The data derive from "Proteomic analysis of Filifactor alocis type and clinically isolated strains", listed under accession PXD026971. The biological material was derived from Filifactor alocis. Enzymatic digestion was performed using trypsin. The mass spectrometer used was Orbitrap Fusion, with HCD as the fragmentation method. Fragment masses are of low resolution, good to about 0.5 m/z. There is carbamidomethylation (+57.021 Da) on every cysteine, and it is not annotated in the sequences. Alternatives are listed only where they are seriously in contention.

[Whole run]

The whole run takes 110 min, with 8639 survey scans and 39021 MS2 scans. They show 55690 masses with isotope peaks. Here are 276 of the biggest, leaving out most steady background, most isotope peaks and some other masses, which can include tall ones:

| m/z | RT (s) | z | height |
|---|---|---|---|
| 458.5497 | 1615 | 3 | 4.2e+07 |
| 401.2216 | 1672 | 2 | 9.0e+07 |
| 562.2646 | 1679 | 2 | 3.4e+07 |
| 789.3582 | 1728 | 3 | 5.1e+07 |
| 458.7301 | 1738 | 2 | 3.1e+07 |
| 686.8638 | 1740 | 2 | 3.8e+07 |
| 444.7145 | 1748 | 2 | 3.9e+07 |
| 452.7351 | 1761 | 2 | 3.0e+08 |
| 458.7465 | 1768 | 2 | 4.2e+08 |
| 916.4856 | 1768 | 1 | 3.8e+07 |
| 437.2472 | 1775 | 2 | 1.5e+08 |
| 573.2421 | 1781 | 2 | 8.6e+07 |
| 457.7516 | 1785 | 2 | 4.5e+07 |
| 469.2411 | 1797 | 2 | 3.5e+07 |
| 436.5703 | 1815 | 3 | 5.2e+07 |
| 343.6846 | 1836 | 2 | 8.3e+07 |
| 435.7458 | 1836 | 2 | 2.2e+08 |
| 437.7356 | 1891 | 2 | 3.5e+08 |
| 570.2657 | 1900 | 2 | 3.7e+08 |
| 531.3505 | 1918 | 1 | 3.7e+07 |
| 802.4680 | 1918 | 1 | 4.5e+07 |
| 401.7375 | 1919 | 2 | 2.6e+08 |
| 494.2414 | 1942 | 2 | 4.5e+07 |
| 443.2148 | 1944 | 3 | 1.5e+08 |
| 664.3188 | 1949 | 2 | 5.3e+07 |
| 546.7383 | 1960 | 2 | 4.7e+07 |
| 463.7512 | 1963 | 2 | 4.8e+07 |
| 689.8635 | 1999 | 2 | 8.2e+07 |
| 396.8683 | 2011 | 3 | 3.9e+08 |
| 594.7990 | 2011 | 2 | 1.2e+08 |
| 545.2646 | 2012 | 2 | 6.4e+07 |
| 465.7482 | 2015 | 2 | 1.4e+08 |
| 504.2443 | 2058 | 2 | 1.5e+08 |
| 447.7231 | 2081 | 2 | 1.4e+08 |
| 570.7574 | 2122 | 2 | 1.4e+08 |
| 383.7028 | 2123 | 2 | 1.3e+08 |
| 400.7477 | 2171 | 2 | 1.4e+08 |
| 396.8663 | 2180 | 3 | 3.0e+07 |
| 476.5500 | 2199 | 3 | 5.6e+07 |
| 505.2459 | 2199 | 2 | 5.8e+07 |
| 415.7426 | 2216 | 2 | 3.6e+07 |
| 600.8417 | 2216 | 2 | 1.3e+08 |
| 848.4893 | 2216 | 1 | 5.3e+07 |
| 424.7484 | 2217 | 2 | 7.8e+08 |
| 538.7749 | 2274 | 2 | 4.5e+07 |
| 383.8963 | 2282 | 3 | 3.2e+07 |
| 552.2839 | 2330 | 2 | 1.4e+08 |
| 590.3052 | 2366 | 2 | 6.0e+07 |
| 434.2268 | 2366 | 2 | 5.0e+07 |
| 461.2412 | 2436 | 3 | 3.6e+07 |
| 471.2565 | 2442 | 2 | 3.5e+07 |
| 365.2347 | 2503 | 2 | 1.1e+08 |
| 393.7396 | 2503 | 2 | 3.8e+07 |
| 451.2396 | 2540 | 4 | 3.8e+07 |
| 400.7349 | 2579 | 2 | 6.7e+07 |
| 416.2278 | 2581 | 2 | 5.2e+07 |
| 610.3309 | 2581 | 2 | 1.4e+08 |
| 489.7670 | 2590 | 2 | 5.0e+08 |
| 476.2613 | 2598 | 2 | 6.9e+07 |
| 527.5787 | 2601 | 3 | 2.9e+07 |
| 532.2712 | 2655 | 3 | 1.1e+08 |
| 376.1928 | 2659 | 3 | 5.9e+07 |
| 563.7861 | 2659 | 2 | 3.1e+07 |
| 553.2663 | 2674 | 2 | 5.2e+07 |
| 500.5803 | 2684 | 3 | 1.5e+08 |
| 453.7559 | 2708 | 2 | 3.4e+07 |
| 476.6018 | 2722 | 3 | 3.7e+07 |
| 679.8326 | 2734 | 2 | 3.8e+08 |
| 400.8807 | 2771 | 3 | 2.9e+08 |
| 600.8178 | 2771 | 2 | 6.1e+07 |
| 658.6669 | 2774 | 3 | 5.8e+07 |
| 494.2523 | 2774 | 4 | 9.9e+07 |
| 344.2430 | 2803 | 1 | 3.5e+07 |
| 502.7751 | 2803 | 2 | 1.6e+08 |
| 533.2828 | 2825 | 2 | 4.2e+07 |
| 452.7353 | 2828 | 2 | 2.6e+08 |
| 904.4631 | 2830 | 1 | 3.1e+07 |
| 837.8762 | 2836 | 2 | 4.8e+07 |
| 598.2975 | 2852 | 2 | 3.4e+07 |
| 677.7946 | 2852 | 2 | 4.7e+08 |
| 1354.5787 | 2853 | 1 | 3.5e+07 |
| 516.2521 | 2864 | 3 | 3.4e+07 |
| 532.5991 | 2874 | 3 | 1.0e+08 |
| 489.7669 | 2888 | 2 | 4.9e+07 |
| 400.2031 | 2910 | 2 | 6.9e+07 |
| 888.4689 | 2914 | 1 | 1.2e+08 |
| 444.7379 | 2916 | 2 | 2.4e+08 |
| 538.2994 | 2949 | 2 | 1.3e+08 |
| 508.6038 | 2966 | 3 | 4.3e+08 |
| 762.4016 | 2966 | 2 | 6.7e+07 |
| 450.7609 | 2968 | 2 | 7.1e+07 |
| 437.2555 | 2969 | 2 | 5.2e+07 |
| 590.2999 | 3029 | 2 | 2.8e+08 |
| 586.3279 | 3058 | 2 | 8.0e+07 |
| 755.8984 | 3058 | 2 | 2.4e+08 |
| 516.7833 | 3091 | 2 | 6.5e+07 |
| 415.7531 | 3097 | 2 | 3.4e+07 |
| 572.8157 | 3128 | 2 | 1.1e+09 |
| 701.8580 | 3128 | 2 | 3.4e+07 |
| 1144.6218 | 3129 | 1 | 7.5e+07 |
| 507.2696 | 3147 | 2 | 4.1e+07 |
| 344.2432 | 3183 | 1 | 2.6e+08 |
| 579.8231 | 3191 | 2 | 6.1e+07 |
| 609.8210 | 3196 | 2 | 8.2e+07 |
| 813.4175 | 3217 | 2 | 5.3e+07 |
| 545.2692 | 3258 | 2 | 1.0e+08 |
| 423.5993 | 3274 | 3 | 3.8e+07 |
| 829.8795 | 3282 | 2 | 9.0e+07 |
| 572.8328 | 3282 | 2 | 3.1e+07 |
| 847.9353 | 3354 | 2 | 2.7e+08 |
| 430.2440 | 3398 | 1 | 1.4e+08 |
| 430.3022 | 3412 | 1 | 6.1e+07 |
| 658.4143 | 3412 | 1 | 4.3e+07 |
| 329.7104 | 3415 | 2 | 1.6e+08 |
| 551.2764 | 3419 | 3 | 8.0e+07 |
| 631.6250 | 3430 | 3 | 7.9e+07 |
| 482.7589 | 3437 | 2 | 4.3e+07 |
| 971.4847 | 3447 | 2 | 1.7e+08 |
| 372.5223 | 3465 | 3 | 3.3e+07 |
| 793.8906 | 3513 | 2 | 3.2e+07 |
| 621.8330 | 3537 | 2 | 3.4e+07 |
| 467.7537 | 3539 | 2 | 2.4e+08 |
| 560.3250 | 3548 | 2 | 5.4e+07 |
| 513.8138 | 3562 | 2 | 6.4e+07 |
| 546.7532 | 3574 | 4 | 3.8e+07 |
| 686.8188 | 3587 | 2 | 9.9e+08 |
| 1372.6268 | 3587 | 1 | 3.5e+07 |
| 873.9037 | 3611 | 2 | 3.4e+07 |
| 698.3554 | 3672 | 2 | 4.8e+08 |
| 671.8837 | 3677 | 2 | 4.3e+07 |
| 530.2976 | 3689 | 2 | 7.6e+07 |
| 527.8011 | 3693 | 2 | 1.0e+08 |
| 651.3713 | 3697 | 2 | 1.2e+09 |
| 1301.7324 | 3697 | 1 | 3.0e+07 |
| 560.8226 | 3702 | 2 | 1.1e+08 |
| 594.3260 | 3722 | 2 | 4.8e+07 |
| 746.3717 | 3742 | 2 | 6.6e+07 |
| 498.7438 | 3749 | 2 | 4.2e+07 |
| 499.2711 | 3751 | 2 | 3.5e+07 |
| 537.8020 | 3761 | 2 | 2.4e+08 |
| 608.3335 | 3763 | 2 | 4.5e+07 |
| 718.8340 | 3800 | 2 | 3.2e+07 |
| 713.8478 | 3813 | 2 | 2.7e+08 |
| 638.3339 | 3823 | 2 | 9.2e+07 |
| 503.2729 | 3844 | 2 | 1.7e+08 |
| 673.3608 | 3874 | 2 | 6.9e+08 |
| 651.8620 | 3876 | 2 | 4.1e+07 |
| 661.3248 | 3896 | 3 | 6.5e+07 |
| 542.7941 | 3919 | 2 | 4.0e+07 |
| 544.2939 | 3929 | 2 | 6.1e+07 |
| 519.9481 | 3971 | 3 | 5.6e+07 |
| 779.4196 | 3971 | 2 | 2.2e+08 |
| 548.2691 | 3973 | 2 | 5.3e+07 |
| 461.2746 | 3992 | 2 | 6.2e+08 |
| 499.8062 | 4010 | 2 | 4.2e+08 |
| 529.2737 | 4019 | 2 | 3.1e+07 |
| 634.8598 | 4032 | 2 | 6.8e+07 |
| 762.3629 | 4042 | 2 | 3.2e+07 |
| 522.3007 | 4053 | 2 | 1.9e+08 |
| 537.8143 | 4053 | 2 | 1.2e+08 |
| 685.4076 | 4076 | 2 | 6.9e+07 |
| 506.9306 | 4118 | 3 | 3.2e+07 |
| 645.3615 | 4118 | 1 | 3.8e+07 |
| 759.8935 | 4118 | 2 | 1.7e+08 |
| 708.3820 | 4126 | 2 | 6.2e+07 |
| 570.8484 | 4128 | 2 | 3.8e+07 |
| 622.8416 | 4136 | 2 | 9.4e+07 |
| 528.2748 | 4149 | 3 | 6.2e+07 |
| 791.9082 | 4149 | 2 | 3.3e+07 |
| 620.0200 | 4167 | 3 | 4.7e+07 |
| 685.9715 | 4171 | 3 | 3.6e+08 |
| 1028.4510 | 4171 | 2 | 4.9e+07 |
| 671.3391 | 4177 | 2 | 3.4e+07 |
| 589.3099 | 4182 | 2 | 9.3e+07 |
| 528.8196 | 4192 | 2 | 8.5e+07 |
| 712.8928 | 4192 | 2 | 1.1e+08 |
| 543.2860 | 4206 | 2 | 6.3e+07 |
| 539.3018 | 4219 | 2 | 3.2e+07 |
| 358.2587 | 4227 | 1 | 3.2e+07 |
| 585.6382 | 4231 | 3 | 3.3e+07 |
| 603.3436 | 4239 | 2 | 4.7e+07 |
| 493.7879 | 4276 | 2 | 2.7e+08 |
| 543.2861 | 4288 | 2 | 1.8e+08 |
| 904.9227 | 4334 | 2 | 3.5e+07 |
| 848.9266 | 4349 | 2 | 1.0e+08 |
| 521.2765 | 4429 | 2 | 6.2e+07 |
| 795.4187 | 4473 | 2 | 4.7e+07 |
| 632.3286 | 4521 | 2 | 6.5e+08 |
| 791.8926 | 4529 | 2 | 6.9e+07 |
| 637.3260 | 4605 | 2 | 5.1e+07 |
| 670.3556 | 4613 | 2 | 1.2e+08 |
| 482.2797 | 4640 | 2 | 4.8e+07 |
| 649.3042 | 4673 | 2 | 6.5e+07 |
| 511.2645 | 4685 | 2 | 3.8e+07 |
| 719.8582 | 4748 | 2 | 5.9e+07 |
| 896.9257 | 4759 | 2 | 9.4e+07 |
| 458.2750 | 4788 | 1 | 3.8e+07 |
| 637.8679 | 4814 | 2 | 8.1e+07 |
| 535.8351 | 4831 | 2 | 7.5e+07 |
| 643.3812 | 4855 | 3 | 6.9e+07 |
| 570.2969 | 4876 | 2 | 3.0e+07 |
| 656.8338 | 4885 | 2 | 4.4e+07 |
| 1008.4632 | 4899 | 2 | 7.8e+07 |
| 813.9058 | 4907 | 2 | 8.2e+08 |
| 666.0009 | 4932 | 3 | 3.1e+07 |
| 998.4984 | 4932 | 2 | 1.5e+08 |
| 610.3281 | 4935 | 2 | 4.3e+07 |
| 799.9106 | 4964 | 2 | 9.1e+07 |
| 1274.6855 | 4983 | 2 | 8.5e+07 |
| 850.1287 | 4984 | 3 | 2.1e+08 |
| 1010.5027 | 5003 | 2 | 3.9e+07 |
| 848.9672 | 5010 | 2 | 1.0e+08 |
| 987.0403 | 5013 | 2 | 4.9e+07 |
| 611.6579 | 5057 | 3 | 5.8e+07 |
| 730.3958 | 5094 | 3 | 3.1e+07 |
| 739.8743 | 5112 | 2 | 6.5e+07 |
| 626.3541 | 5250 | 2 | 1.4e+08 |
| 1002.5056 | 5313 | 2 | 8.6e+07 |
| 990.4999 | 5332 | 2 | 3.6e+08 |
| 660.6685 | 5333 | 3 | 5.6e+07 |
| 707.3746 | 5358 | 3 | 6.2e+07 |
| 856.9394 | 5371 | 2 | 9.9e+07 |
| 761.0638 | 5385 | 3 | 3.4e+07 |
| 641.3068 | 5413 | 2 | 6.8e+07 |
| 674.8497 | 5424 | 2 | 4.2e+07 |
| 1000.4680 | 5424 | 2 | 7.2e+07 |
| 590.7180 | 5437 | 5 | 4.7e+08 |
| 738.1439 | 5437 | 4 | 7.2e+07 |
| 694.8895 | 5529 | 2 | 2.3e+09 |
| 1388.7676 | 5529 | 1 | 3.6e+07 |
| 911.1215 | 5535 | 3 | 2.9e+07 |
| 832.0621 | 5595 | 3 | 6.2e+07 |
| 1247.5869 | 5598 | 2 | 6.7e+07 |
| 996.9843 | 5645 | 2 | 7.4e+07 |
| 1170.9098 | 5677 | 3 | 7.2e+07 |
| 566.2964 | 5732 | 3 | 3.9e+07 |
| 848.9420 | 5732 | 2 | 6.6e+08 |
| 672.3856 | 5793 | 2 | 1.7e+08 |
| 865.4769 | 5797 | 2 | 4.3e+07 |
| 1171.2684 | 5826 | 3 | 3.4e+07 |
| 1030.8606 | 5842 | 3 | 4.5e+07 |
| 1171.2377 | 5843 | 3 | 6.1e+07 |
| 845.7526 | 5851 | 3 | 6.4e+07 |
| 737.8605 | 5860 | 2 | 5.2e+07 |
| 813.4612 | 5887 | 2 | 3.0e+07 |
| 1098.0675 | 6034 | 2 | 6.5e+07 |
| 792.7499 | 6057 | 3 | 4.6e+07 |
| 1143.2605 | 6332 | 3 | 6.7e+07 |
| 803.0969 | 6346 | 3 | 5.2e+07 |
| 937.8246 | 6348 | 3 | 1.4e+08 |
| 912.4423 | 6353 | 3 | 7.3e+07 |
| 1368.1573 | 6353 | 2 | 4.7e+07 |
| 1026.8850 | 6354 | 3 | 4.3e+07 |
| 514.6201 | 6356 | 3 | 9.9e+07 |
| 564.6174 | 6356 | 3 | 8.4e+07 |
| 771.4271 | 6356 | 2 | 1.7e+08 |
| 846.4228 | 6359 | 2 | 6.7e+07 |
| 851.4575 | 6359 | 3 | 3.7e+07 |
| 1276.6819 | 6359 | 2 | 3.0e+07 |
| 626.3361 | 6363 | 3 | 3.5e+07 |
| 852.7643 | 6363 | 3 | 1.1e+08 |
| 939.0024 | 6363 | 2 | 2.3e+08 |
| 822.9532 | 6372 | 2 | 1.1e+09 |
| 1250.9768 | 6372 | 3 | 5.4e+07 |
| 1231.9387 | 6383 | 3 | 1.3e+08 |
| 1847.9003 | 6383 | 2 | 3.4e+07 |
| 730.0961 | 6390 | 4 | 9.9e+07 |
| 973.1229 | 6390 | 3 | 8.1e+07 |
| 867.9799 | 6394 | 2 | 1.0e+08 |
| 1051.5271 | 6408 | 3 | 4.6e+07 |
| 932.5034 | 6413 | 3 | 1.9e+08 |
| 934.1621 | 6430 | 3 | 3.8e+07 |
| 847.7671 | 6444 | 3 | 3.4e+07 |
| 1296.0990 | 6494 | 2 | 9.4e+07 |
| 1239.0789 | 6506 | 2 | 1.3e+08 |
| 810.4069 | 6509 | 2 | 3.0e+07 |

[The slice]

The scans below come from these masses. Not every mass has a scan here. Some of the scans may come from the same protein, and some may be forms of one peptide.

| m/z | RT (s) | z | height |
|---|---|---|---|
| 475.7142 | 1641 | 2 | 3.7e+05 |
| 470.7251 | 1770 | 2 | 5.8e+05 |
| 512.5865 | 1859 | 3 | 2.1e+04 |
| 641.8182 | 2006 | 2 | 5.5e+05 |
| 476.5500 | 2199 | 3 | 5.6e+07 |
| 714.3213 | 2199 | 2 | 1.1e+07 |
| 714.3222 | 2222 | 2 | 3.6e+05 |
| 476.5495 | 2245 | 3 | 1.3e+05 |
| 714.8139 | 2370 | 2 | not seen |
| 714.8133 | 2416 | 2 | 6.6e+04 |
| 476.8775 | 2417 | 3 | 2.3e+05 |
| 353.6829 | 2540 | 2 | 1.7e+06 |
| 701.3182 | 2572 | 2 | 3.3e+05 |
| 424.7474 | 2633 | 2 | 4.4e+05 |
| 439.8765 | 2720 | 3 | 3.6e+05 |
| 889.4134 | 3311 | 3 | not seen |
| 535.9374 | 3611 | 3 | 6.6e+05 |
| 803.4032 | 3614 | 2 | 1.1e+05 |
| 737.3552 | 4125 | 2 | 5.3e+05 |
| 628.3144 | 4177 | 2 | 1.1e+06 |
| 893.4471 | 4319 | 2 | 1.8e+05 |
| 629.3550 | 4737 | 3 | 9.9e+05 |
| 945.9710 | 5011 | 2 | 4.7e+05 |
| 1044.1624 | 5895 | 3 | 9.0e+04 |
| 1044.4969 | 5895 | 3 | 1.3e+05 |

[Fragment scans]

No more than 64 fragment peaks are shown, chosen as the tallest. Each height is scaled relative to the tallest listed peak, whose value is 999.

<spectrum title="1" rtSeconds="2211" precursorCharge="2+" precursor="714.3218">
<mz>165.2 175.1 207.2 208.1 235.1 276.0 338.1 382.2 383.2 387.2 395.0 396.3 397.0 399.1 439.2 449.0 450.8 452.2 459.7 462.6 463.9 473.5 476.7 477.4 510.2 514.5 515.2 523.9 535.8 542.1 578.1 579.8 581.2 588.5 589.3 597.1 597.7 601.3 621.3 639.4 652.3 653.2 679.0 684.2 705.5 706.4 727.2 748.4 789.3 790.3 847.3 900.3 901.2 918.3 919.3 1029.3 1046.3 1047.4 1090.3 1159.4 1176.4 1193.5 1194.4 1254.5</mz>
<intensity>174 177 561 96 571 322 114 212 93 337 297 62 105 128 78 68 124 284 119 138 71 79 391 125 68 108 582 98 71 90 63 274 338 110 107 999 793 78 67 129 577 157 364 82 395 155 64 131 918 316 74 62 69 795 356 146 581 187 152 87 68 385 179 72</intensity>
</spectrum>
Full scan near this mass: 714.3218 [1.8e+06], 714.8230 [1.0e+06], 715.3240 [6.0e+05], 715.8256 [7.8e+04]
Peak annotations: 597.1 y9^2; 789.3 y6; 918.3 y7; 1046.3 y8; 652.3 y5; 235.1 b2; 207.2 a2; 705.5 p-H2O^2; 1193.5 y9; 679.0 y10^2; 919.3 y7+i; 581.2 y4; 790.3 y6+i; 452.2 y3; 382.2 b3; 1047.4 y8+i; 1194.4 y9+i; 175.1 y1; 653.2 y5+i; 1090.3 b9; 639.4 b5; 450.8 y7-H2O^2; 459.7 y7^2; 338.1 y2; 523.9 y8^2; 847.3 b7; 901.2 y7-NH3; 1176.4 y9-NH3; 510.2 b4; 621.3 b5-H2O; 900.3 y7-H2O
Call: AYFQEHAENYR
Confidence in the match: confident
Other contenders: none found

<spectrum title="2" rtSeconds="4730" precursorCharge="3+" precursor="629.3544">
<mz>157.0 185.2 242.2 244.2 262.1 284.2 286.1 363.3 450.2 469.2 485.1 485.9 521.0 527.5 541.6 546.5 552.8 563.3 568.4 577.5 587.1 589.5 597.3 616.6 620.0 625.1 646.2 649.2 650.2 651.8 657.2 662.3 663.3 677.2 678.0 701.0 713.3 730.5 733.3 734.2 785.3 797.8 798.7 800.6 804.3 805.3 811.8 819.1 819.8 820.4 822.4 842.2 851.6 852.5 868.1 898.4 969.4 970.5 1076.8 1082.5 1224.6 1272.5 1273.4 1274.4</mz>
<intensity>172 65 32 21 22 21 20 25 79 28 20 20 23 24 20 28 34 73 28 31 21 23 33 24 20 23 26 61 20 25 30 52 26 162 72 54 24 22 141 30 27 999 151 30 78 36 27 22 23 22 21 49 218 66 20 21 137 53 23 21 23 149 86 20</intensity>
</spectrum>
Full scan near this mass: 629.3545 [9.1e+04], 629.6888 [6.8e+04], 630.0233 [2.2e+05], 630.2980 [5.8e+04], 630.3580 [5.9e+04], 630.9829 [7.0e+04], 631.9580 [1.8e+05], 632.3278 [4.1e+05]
Peak annotations: 851.6 y16^2; 157.0 a2; 1272.5 y12; 733.3 y7; 969.4 b9; 1273.4 y12+i; 804.3 y8; 563.3 y5; 185.2 b2; 701.0 y13^2; 970.5 b9+i; 805.3 y8+i; 597.3 b6-NH3; 577.5 b11^2; 734.2 y7+i; 363.3 y3; 1224.6 b12; 262.1 y2; 1082.5 b10; 822.4 b8-H2O; 286.1 b3
Call: AITSLKPEELAAVLSTDK
Confidence in the match: confident
Other contenders: none found

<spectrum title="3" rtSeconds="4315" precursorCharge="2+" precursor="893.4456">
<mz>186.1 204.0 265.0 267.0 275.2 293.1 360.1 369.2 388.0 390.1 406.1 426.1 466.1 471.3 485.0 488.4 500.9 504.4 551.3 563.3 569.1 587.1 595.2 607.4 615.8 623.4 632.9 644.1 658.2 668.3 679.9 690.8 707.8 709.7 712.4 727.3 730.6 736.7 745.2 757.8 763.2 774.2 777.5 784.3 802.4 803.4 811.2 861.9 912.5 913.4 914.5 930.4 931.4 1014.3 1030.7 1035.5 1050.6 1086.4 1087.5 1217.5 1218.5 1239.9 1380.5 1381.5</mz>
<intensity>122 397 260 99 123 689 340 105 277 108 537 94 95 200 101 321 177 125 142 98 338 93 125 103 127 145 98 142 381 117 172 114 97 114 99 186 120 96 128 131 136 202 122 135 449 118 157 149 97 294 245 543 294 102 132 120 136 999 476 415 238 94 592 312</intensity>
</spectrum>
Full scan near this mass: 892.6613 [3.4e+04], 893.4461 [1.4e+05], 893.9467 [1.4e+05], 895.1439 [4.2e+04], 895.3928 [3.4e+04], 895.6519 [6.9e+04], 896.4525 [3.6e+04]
Peak annotations: 1086.4 y12; 293.1 b2; 1380.5 y14; 930.4 y10; 406.1 b3; 1087.5 y12+i; 802.4 y9; 1217.5 y13; 204.0 y2; 658.2 y7; 360.1 y4; 569.1 b4; 1381.5 y14+i; 913.4 y10-NH3; 931.4 y10+i; 388.0 b3-H2O; 265.0 a2; 1218.5 y13+i; 727.3 y8-H2O; 784.3 y9-H2O; 745.2 y8; 186.1 y2-H2O; 803.4 y9+i; 690.8 y14^2
Call: EYIYMGVQGSGLQGVGK
Confidence in the match: confident
Other contenders: none found

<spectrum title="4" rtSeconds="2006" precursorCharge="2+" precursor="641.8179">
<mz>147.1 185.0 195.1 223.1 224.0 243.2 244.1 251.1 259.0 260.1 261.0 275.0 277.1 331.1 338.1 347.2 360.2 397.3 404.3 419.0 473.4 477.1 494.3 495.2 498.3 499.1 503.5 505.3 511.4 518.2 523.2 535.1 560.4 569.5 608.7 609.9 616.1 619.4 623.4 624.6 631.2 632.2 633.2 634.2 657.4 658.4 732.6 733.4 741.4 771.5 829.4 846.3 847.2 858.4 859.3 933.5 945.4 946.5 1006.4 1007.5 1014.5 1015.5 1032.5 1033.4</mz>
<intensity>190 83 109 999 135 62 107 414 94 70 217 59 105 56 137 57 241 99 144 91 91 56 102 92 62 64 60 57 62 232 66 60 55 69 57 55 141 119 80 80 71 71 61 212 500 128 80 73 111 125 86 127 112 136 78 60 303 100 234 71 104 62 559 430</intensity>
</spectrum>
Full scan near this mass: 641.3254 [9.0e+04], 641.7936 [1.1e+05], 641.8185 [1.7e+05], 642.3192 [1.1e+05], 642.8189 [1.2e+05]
Peak annotations: 223.1 a2; 1032.5 y10; 657.4 y6; 1033.4 y10+i; 251.1 b2; 945.4 y9; 360.2 y3; 261.0 y2; 147.1 y1; 338.1 b3; 858.4 y8; 658.4 y6+i; 771.5 y7; 244.1 y2-NH3; 1014.5 y10-H2O; 494.3 b5-H2O; 946.5 y9+i; 473.4 y4 or y9^2; 859.3 y8+i; 560.4 y5
Call: SYSSSNPSIVNK
Confidence in the match: confident
Other contenders: none found

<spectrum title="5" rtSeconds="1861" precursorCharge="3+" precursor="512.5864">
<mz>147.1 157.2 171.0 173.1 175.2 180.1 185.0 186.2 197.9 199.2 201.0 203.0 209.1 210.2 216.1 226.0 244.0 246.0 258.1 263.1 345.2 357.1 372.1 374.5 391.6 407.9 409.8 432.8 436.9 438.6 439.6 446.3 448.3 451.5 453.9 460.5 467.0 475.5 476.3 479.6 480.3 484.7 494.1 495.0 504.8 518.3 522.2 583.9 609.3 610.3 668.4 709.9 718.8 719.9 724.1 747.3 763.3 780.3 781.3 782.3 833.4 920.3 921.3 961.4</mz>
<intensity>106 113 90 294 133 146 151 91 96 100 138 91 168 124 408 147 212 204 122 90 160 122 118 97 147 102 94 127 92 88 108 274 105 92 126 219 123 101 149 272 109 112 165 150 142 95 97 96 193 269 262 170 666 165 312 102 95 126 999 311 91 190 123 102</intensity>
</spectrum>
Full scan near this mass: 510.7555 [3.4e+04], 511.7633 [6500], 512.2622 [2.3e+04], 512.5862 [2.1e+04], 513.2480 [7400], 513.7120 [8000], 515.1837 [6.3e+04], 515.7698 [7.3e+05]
Peak annotations: 718.8 y13^2; 216.1 b4^2; 173.1 a2; 668.4 y12^2; 476.3 y4; 201.0 b2; 258.1 y2-H2O; 147.1 y1; 518.3 b5; 409.8 b8^2; 833.4 y7
Call: VTDDSGKDIEVTEK
Confidence in the match: confident
Other contenders: none found

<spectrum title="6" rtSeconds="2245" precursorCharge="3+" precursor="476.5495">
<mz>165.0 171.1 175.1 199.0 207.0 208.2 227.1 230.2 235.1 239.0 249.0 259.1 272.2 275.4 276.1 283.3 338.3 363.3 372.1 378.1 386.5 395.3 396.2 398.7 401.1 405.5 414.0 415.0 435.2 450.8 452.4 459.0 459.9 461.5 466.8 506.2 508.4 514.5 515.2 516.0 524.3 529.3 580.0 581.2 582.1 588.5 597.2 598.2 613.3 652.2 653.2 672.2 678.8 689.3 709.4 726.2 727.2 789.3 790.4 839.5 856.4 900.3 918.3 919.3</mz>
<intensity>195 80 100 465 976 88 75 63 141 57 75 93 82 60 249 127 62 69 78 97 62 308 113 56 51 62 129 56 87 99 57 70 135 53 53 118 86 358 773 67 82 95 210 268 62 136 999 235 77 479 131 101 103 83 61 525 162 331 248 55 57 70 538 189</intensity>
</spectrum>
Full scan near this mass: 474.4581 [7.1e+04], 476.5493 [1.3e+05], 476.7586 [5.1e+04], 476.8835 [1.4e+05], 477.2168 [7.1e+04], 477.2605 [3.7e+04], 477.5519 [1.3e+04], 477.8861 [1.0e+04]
Same neutral mass as scan 1, at another charge. Recurring here: that scan's y1, y4, y5, y6, y7, y7^2, y9^2 and y10^2.
Peak annotations: 597.2 y9^2; 207.0 a2; 918.3 y7; 652.2 y5; 789.3 y6; 395.3 y6^2; 581.2 y4; 919.3 y7+i; 235.1 b2; 459.9 y7^2; 653.2 y5+i; 678.8 y10^2; 175.1 y1; 450.8 y7-H2O^2; 900.3 y7-H2O; 582.1 y4+i
Call: AYFQEHAENYR
Confidence in the match: confident
Other contenders: none found

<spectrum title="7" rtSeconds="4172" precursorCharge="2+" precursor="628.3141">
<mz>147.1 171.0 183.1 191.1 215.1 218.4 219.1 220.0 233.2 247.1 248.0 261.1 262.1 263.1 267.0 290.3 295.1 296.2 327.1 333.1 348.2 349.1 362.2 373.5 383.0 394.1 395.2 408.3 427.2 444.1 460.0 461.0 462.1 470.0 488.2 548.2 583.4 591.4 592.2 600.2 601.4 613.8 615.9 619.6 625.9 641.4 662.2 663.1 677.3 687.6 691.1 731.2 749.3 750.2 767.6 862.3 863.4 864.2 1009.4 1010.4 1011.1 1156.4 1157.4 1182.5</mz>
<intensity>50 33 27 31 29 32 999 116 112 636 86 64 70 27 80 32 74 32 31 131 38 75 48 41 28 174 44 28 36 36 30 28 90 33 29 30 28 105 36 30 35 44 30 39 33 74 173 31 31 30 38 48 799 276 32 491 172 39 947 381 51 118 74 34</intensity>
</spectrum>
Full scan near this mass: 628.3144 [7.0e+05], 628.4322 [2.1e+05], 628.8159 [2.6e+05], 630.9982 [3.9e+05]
Peak annotations: 219.1 a2; 1009.4 y9; 749.3 y7; 247.1 b2; 862.3 y8; 1010.4 y9+i; 750.2 y7+i; 394.1 b3; 662.2 y6; 863.4 y8+i; 333.1 y3; 1156.4 y10; 462.1 y4; 1157.4 y10+i; 262.1 y2; 147.1 y1; 731.2 y7-H2O; 395.2 b3+i; 444.1 y4-H2O; 663.1 y6+i
Call: VFFLSAEEADK
Confidence in the match: confident
Other contenders: none found

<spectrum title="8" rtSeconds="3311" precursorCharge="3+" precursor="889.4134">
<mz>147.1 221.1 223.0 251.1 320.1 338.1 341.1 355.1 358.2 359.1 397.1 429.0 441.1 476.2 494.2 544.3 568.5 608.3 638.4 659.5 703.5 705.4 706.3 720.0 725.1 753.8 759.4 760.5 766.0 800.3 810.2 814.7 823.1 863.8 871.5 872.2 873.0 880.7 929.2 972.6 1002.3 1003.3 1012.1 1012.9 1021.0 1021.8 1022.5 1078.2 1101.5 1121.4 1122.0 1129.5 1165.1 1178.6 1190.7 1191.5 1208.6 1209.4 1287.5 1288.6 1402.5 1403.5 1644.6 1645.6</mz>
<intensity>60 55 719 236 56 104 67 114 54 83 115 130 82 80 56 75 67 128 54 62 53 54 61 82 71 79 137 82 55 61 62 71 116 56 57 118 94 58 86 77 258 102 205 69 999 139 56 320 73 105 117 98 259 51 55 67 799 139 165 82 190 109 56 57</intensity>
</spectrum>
Against scan 4, this peptide measures about 1383.60 Da heavier. The peaks in common include scan 4's b2, b3 and y1. Shifted by that mass: that scan's y2 to 1644.6 (y15 here).
Peak annotations: 1021.0 y19^2; 1208.6 y23^2; 223.0 a2; 1078.2 y20^2; 1165.1 y22^2; 1002.3 y9; 251.1 b2; 1012.1 y19-H2O^2; 1402.5 y13; 1287.5 y12; 759.4 y7; 608.3 b6-H2O; 872.2 y16^2; 1122.0 y21^2; 823.1 y15^2; 397.1 y3; 1403.5 y13+i; 338.1 b3; 1003.3 y9+i; 929.2 y17^2; 760.5 y7+i; 1288.6 y12+i; 972.6 y18^2; 544.3 y4; 1101.5 y10; 810.2 b8; 706.3 b7-NH3; 147.1 y1; 1645.6 y15+i; 1022.5 b10; 494.2 b5-H2O; 1644.6 y15; 320.1 b3-H2O; 766.0 y14^2
Call: SYSSSNPSIVNKN(deam)GEVNEGSAFYSK
Confidence in the match: fairly confident
Other contenders: none found

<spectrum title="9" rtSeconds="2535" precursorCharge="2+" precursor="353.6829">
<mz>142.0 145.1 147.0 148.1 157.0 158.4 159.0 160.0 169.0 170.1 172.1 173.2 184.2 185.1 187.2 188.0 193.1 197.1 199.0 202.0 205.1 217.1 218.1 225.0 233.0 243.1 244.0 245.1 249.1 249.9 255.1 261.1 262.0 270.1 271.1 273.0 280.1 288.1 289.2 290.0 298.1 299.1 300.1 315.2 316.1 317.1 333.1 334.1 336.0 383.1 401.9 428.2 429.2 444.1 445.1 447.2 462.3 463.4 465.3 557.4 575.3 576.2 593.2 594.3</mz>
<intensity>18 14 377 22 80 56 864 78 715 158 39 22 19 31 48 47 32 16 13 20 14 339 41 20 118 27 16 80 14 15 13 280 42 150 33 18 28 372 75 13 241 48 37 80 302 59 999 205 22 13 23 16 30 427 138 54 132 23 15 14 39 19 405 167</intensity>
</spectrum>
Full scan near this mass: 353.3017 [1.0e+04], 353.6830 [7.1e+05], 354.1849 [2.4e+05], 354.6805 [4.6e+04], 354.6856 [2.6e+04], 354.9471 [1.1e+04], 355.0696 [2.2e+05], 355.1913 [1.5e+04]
Peak annotations: none
Call: unassigned

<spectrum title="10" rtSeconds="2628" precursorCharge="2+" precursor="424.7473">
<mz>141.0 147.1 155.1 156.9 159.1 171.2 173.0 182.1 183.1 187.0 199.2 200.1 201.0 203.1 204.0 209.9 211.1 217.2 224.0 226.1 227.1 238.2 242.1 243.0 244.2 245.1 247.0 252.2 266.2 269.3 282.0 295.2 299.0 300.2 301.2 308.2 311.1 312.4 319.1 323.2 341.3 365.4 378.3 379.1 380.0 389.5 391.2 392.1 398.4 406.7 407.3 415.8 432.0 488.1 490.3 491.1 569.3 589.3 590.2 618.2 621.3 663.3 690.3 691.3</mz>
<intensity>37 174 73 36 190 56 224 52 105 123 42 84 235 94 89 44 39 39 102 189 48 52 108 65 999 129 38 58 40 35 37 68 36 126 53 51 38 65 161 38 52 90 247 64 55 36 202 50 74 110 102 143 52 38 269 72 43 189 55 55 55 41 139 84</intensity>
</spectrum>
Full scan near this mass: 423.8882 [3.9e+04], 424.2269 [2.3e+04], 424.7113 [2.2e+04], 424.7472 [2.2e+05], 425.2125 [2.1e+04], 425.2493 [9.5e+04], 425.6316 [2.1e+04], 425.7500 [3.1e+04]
Peak annotations: 244.2 y2; 490.3 y4; 391.2 y3; 159.1 b2; 226.1 y2-H2O; 589.3 y5; 147.1 y1; 415.8 p-H2O^2; 690.3 y6; 242.1 b3-H2O; 491.1 y4+i; 590.2 y5+i; 392.1 y3+i; 141.0 b2-H2O
Call: GTTVVFPK
Confidence in the match: confident
Other contenders: none found

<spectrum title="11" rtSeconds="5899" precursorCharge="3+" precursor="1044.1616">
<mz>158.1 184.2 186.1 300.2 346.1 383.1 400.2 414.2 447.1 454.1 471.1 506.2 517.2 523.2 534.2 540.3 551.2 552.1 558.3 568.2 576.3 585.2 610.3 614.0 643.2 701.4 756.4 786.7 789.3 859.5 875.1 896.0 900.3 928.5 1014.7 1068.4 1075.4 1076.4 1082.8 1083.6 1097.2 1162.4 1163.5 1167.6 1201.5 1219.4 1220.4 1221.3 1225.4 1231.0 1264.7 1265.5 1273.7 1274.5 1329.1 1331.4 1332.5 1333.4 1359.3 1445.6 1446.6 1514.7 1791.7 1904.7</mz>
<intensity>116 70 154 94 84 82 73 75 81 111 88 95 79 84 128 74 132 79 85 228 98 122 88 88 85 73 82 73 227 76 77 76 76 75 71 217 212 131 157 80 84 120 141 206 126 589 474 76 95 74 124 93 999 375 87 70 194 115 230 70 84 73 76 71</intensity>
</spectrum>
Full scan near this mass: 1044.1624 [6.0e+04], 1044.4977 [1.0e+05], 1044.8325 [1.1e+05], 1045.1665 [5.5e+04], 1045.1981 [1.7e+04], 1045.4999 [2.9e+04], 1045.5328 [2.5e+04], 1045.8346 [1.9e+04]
Peak annotations: 1273.7 y24^2; 1219.4 y12; 1220.4 y12+i; 1359.3 y26^2; 568.2 b6-NH3; 789.3 y7; 1075.4 y10; 1167.6 y22^2; 1332.5 y13; 1082.8 y20^2; 186.1 b2; 1076.4 y10+i; 1201.5 y12-H2O; 1264.7 y24-H2O^2; 585.2 b6; 1162.4 y11; 158.1 a2; 1333.4 y13+i; 454.1 b5-NH3; 576.3 y4; 1225.4 y23^2; 300.2 b3; 610.3 y12^2; 471.1 b5; 558.3 y4-H2O; 447.1 y3; 896.0 y17^2; 414.2 b4; 1445.6 y14
Call: NANNGNPDGLFLLSEELLGSGNDGGVEYHK
Confidence in the match: confident
Other contenders: none found

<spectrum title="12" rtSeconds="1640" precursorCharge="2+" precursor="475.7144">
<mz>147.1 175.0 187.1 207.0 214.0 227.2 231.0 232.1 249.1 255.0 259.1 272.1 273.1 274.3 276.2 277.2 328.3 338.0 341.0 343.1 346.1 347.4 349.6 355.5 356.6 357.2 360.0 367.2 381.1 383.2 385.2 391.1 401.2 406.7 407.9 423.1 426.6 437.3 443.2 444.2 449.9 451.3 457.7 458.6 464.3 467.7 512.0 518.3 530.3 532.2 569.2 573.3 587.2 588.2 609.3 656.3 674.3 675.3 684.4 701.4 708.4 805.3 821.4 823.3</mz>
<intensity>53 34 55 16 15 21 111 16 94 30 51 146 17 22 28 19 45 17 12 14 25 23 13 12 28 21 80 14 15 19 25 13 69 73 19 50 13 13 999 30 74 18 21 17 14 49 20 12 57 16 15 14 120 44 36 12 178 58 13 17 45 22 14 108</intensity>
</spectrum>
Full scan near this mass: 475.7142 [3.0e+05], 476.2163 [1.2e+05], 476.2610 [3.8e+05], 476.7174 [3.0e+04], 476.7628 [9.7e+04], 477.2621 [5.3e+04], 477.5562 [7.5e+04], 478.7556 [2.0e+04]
Peak annotations: 674.3 y6; 272.1 y2; 587.2 y5; 249.1 a2; 401.2 y3; 675.3 y6+i; 530.3 y4; 259.1 b2-H2O; 588.2 y5+i; 175.0 y1; 346.1 b3-H2O
Call: EFSGEEPR
Confidence in the match: confident
Other contenders: none found

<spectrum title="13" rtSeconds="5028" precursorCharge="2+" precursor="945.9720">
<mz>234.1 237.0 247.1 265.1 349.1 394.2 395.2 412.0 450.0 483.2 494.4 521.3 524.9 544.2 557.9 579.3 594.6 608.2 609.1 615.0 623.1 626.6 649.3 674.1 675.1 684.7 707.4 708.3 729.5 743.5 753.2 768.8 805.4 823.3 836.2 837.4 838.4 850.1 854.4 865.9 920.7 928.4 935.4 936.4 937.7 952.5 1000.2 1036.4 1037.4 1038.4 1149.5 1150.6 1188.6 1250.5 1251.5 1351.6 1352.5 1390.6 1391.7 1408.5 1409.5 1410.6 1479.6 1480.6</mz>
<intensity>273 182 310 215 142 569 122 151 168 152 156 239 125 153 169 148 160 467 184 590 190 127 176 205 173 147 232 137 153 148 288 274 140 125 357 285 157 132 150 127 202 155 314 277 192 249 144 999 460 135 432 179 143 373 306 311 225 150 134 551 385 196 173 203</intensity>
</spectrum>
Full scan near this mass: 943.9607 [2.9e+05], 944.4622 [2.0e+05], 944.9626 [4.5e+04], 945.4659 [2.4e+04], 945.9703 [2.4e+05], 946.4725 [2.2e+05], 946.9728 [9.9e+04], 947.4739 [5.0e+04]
Peak annotations: none
Call: no peptide assigned

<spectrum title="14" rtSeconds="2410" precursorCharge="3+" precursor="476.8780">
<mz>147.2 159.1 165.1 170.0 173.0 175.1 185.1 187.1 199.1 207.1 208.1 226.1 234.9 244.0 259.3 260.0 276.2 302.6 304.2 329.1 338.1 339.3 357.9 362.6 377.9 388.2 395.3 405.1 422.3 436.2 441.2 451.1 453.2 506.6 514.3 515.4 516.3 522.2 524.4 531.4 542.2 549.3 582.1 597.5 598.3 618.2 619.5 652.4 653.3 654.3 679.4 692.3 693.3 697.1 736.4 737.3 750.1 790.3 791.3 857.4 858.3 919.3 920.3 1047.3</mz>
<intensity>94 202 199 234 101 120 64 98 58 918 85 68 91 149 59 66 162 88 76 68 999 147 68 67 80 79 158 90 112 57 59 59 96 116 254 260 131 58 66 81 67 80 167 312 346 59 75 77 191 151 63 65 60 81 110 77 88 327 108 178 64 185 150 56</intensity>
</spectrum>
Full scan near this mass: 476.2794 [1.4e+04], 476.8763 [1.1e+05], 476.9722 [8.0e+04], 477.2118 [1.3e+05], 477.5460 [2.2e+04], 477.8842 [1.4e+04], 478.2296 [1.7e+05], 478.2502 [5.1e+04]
Relative to scan 1, this peptide measures about 0.98 Da heavier. Recurring here: that scan's b2, y1, y2, y8^2 and y10^2.
Peak annotations: 338.1 y2; 207.1 a2; 598.3 y9^2; 790.3 y6; 515.4 y8-H2O^2; 653.3 y5; 919.3 y7; 582.1 y4; 175.1 y1; 791.3 y6+i; 453.2 y3; 234.9 b2; 524.4 y8^2; 679.4 y10^2; 451.1 y7-H2O^2; 436.2 y3-NH3; 1047.3 y8
Call: AYFQEHAEN(deam)YR
Confidence in the match: confident
Other contenders: none found

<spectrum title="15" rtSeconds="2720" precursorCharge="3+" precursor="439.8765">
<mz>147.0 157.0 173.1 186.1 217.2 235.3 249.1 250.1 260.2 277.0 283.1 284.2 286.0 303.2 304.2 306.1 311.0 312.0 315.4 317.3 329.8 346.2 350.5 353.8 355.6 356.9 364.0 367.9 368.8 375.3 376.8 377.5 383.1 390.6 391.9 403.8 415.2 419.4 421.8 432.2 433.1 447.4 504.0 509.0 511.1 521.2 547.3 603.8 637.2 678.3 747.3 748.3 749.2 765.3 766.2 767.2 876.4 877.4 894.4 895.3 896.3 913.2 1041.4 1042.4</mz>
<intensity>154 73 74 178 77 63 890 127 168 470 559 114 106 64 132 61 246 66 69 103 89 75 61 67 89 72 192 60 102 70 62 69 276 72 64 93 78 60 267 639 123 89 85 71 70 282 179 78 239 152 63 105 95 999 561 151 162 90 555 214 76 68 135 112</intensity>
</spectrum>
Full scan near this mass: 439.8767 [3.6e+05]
Peak annotations: 765.3 y6; 249.1 a2; 432.2 y3; 766.2 y6+i; 894.4 y7; 277.0 b2; 521.2 y8^2; 383.1 y6^2; 895.3 y7+i; 547.3 y4; 876.4 y7-H2O; 147.0 y1; 678.3 y5; 1041.4 y8; 433.1 y3+i; 1042.4 y8+i; 748.3 y6-NH3; 877.4 y7-H2O+i; 415.2 y3-NH3; 303.2 y2; 747.3 y6-H2O
Call: IYFESMDERK
Confidence in the match: confident
Other contenders: none found

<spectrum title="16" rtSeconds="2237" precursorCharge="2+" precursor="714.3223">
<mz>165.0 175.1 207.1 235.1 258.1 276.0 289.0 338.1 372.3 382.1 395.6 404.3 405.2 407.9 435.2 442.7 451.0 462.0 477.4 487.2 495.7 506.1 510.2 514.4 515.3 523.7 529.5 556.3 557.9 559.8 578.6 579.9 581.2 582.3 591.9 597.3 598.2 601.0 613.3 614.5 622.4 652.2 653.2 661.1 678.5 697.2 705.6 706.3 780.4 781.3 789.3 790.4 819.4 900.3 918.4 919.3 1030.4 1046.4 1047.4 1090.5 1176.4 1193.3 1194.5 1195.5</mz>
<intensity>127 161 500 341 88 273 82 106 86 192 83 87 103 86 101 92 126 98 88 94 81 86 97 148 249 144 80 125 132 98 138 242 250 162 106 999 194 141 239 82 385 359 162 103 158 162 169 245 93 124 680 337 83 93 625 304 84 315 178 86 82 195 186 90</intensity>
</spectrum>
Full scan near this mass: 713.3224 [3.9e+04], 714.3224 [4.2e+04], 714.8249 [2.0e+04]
The same precursor as scan 1 and at about the same time. Recurring here: that scan's y4, y5, y6, y7, y8, y8^2, y9 and y9^2.
Peak annotations: 597.3 y9^2; 789.3 y6; 918.4 y7; 207.1 a2; 652.2 y5; 235.1 b2; 790.4 y6+i; 1046.4 y8; 919.3 y7+i; 581.2 y4; 1193.3 y9; 382.1 b3; 1047.4 y8+i; 653.2 y5+i; 175.1 y1; 523.7 y8^2; 338.1 y2; 510.2 b4; 900.3 y7-H2O; 1090.5 b9; 1176.4 y9-NH3
Call: AYFQEHAENYR
Confidence in the match: confident
Other contenders: none found

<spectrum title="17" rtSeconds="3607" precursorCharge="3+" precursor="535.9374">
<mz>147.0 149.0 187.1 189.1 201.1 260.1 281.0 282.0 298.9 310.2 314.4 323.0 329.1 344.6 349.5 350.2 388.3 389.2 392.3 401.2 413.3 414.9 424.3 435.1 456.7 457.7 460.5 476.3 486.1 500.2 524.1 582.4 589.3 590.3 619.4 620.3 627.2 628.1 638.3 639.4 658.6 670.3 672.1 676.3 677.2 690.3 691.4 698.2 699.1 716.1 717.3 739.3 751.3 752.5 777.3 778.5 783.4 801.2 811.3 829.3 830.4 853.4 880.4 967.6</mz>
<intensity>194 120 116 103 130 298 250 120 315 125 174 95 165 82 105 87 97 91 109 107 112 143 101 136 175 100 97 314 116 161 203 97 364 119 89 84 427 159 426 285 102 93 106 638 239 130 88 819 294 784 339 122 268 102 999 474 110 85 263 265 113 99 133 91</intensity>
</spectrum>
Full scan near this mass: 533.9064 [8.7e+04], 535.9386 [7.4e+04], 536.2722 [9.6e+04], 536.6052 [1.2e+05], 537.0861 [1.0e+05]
Peak annotations: 777.3 y7; 698.2 b6-H2O; 716.1 b6; 676.3 y6; 778.5 y7+i; 627.2 b5-H2O; 589.3 y5; 717.3 b6+i; 476.3 y4; 260.1 y2; 699.1 b6-H2O+i; 829.3 b7; 811.3 b7-H2O; 677.2 y6+i; 147.0 y1; 739.3 y13^2; 590.3 y5+i; 830.4 b7+i
Call: EEDRDAITSLSELK
Confidence in the match: confident
Other contenders: none found

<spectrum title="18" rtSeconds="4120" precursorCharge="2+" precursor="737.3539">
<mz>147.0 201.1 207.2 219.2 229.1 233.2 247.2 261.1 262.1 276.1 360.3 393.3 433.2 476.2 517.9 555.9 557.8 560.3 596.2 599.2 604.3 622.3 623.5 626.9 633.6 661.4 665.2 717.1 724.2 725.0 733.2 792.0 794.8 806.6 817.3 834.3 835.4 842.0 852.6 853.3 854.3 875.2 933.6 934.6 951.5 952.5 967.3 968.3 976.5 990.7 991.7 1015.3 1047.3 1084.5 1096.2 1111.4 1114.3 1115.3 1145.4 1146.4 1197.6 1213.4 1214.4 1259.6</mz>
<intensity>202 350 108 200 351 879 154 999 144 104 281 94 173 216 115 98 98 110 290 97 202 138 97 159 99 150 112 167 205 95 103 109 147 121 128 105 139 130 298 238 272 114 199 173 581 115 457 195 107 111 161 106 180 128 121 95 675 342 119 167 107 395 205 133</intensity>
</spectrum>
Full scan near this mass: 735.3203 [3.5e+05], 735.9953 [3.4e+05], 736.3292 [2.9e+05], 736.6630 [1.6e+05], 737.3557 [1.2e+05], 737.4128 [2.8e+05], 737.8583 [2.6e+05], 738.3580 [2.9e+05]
Peak annotations: 261.1 b2; 233.2 a2; 1114.3 y9; 967.3 y8; 1213.4 y10; 1115.3 y9+i; 596.2 y5; 360.3 b3; 853.3 y7; 724.2 y6; 1214.4 y10+i; 147.0 y1; 968.3 y8+i; 433.2 y4; 262.1 y2; 733.2 b6-NH3; 557.8 y9^2; 725.0 y6+i
Call: LFVFNEQYNGDK
Confidence in the match: confident
Other contenders: none found

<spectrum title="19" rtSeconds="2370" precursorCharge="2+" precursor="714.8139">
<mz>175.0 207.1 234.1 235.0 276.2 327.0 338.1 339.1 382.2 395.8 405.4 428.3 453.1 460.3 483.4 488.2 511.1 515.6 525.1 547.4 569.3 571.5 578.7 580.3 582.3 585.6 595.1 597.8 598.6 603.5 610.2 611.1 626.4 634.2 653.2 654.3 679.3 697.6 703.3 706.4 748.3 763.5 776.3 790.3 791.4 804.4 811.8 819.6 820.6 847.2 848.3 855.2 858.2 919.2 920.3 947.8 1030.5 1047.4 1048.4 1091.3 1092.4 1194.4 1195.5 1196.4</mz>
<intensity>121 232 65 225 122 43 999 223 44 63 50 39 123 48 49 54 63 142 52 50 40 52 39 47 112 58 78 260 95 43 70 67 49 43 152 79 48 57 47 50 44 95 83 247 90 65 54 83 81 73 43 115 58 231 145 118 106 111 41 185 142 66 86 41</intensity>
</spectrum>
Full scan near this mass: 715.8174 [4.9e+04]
The same neutral mass as scan 14, in a different charge state. Shared peaks include scan 14's y3, y4, y5, y6, y7, y8, y9^2 and y10^2.
Peak annotations: 338.1 y2; 597.8 y9^2; 790.3 y6; 207.1 a2; 919.2 y7; 235.0 b2; 1091.3 b9; 653.2 y5; 920.3 y7+i; 1092.4 b9+i; 453.1 y3; 175.0 y1; 582.3 y4; 1047.4 y8; 791.4 y6+i; 776.3 b6; 654.3 y5+i; 847.2 b7; 1194.4 y9; 679.3 y10^2; 748.3 a6; 382.2 b3; 848.3 b7+i; 1048.4 y8+i
Call: AYFQEHAEN(deam)YR
Confidence in the match: confident
Other contenders: none found

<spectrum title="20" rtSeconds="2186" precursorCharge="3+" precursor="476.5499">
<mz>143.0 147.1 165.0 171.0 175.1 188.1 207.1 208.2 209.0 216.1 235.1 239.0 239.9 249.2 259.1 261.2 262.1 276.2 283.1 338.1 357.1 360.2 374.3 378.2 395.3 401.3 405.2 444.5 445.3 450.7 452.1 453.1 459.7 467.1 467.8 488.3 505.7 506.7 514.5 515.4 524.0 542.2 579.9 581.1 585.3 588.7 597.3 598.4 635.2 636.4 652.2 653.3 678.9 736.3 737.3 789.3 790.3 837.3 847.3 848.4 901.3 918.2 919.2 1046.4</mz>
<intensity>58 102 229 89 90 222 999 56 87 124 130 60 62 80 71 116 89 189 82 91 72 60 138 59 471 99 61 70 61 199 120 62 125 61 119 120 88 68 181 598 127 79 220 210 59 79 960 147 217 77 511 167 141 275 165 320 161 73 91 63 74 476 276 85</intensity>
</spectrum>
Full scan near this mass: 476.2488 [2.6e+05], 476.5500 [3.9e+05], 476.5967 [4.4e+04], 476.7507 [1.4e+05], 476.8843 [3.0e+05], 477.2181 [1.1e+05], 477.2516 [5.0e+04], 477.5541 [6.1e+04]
The same neutral mass as scan 1, in a different charge state and at about the same time. The peaks in common include scan 1's y5, y6, y7, y7^2, y8, y8^2, y9^2 and y10^2.
Peak annotations: 207.1 a2; 597.3 y9^2; 652.2 y5; 918.2 y7; 395.3 y6^2; 789.3 y6; 919.2 y7+i; 635.2 y5-NH3; 450.7 y7-H2O^2; 653.3 y5+i; 790.3 y6+i; 678.9 y10^2; 235.1 b2; 524.0 y8^2; 459.7 y7^2; 452.1 y3; 847.3 b7; 338.1 y2; 175.1 y1; 1046.4 y8; 901.3 y7-NH3; 848.4 b7+i
Call: AYFQEHAENYR
Confidence in the match: confident
Other contenders: none found

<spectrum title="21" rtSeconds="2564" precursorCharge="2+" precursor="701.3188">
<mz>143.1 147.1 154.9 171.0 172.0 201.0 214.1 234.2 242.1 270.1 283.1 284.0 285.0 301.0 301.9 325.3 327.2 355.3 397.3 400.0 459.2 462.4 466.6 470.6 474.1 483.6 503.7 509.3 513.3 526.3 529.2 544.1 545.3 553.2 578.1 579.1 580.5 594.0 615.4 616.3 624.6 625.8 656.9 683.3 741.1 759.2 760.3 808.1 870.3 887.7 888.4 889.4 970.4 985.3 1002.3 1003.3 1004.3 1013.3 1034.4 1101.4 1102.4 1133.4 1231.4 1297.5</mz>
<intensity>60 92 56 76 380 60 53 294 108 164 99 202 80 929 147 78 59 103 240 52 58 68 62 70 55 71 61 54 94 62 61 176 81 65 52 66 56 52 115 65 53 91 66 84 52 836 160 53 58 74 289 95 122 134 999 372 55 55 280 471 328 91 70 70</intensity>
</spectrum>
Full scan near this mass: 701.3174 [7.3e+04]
Compared with scan 8, this peptide measures about 1264.60 Da lighter. The peaks in common include that scan's y1, y3, y4, y7, y9 and y10.
Peak annotations: 1002.3 y9; 301.0 b3; 759.2 y7; 1101.4 y10; 172.0 b2; 1003.3 y9+i; 1102.4 y10+i; 234.2 y2; 888.4 y8; 397.3 y3; 284.0 b3-NH3; 544.1 y4; 760.3 y7+i; 985.3 y9-NH3; 615.4 y5; 283.1 b3-H2O; 889.4 y8+i; 147.1 y1; 683.3 b7-NH3; 545.3 y4+i; 870.3 y8-H2O; 154.9 b2-NH3; 400.0 b4; 741.1 y7-H2O
Call: NGEVNEGSAFYSK
Confidence in the match: confident
Other contenders: none found

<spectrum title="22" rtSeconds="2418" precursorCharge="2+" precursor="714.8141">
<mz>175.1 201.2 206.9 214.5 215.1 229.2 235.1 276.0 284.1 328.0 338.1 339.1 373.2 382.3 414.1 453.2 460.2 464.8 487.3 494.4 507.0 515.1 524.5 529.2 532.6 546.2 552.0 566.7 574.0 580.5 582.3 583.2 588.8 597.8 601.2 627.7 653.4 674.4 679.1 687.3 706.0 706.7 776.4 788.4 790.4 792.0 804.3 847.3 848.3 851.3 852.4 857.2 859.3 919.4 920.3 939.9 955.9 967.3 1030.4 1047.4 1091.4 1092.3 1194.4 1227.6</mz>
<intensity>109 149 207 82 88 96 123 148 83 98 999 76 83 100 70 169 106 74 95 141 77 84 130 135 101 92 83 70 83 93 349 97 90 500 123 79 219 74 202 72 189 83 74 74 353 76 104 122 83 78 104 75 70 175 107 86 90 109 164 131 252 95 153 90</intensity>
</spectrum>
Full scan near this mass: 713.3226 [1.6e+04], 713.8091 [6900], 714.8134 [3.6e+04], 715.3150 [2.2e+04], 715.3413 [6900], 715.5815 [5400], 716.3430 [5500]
The same precursor as scan 19. Recurring here: scan 19's y3, y4, y5, y6, y7, y8, y9 and y9^2.
Peak annotations: 338.1 y2; 597.8 y9^2; 790.4 y6; 582.3 y4; 1091.4 b9; 653.4 y5; 706.0 p-H2O^2; 919.4 y7; 453.2 y3; 1194.4 y9; 1047.4 y8; 524.5 y8^2; 235.1 b2; 847.3 b7; 175.1 y1; 920.3 y7+i; 460.2 y7^2; 382.3 b3; 583.2 y4+i; 1092.3 b9+i; 546.2 b9^2; 848.3 b7+i; 627.7 b10^2; 776.4 b6
Call: AYFQEHAEN(deam)YR
Confidence in the match: confident
Other contenders: none found

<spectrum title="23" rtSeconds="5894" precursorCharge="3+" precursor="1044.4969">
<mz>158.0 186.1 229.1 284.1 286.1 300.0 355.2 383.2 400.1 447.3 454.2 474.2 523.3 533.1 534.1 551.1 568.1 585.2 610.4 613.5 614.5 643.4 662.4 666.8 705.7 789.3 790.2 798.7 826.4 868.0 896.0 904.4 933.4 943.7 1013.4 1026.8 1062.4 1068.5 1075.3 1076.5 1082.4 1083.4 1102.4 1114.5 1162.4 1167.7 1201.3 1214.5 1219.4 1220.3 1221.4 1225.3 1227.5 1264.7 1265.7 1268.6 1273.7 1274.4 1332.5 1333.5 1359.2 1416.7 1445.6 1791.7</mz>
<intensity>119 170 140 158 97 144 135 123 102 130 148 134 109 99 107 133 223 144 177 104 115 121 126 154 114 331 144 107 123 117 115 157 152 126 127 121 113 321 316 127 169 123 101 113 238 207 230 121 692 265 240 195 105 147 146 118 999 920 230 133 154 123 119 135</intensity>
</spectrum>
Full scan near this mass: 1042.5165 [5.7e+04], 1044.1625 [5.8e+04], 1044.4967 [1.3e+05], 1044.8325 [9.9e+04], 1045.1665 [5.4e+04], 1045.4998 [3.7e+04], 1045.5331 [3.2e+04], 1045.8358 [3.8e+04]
Peak annotations: 1273.7 y24^2; 1219.4 y12; 789.3 y7; 1075.3 y10; 1220.3 y12+i; 1162.4 y11; 1332.5 y13; 568.1 b6-NH3; 1167.7 y22^2; 1225.3 y23^2; 610.4 y12^2; 186.1 b2; 1082.4 y20^2; 284.1 y2; 904.4 y8; 666.8 y13^2; 1359.2 y26^2; 1264.7 y24-H2O^2; 300.0 b3; 585.2 b6; 790.2 y7+i; 1333.5 y13+i; 447.3 y3; 1076.5 y10+i; 1445.6 y14; 158.0 a2; 896.0 y17^2; 1114.5 b11; 1227.5 b12
Call: NANNGNPDGLFLLSEELLGSGNDGGVEYHK with an M+1 precursor
Confidence in the match: confident
Other contenders: none found

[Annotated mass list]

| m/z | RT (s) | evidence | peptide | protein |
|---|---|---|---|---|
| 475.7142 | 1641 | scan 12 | EFSGEEPR | Copper amine oxidase domain protein (D6GQ09) |
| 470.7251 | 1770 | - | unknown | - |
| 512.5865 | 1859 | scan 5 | VTDDSGKDIEVTEK | Copper amine oxidase domain protein (D6GQ09) |
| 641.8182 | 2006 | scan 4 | SYSSSNPSIVNK | Copper amine oxidase domain protein (D6GQ09) |
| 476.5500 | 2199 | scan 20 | AYFQEHAENYR | Rubredoxin (D6GSX2) |
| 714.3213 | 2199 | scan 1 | AYFQEHAENYR | Rubredoxin (D6GSX2) |
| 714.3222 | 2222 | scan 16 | AYFQEHAENYR | Rubredoxin (D6GSX2) |
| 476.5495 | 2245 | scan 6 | AYFQEHAENYR | Rubredoxin (D6GSX2) |
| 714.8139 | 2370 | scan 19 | AYFQEHAEN(deam)YR | Rubredoxin (D6GSX2) |
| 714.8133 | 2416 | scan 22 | AYFQEHAEN(deam)YR | Rubredoxin (D6GSX2) |
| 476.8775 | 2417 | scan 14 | AYFQEHAEN(deam)YR | Rubredoxin (D6GSX2) |
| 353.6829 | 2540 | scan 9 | unknown | - |
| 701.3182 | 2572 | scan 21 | NGEVNEGSAFYSK | Copper amine oxidase domain protein (D6GQ09) |
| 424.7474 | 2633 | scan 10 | GTTVVFPK | Copper amine oxidase domain protein (D6GQ09) |
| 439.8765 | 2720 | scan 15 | IYFESMDERK | Copper amine oxidase domain protein (D6GQ09) |
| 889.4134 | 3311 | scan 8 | SYSSSNPSIVNKN(deam)GEVNEGSAFYSK | Copper amine oxidase domain protein (D6GQ09) |
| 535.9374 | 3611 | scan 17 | EEDRDAITSLSELK | Copper amine oxidase domain protein (D6GQ09) |
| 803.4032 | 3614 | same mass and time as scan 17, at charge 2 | EEDRDAITSLSELK | Copper amine oxidase domain protein (D6GQ09) |
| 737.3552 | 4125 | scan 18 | LFVFNEQYNGDK | Copper amine oxidase domain protein (D6GQ09) |
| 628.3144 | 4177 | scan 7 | VFFLSAEEADK | Copper amine oxidase domain protein (D6GQ09) |
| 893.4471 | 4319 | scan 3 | EYIYMGVQGSGLQGVGK | Copper amine oxidase domain protein (D6GQ09) |
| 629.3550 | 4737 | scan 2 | AITSLKPEELAAVLSTDK | Copper amine oxidase domain protein (D6GQ09) |
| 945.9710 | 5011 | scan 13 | unknown | - |
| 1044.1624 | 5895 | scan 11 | NANNGNPDGLFLLSEELLGSGNDGGVEYHK | Copper amine oxidase domain protein (D6GQ09) |
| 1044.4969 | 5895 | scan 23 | NANNGNPDGLFLLSEELLGSGNDGGVEYHK with an M+1 precursor | Copper amine oxidase domain protein (D6GQ09) |

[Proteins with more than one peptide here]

- Scans 2, 3, 4, 5, 7, 8, 10, 11, 12, 15, 17, 18, 21 and 23: 13 peptides of Copper amine oxidase domain protein (HMPREF0389_00784, D6GQ09). These scans cover residues 12-25, 28-44, 54-83, 103-128, 137-144, 154-174, 188-212, 337-348 and 665-678 of its 851 residues.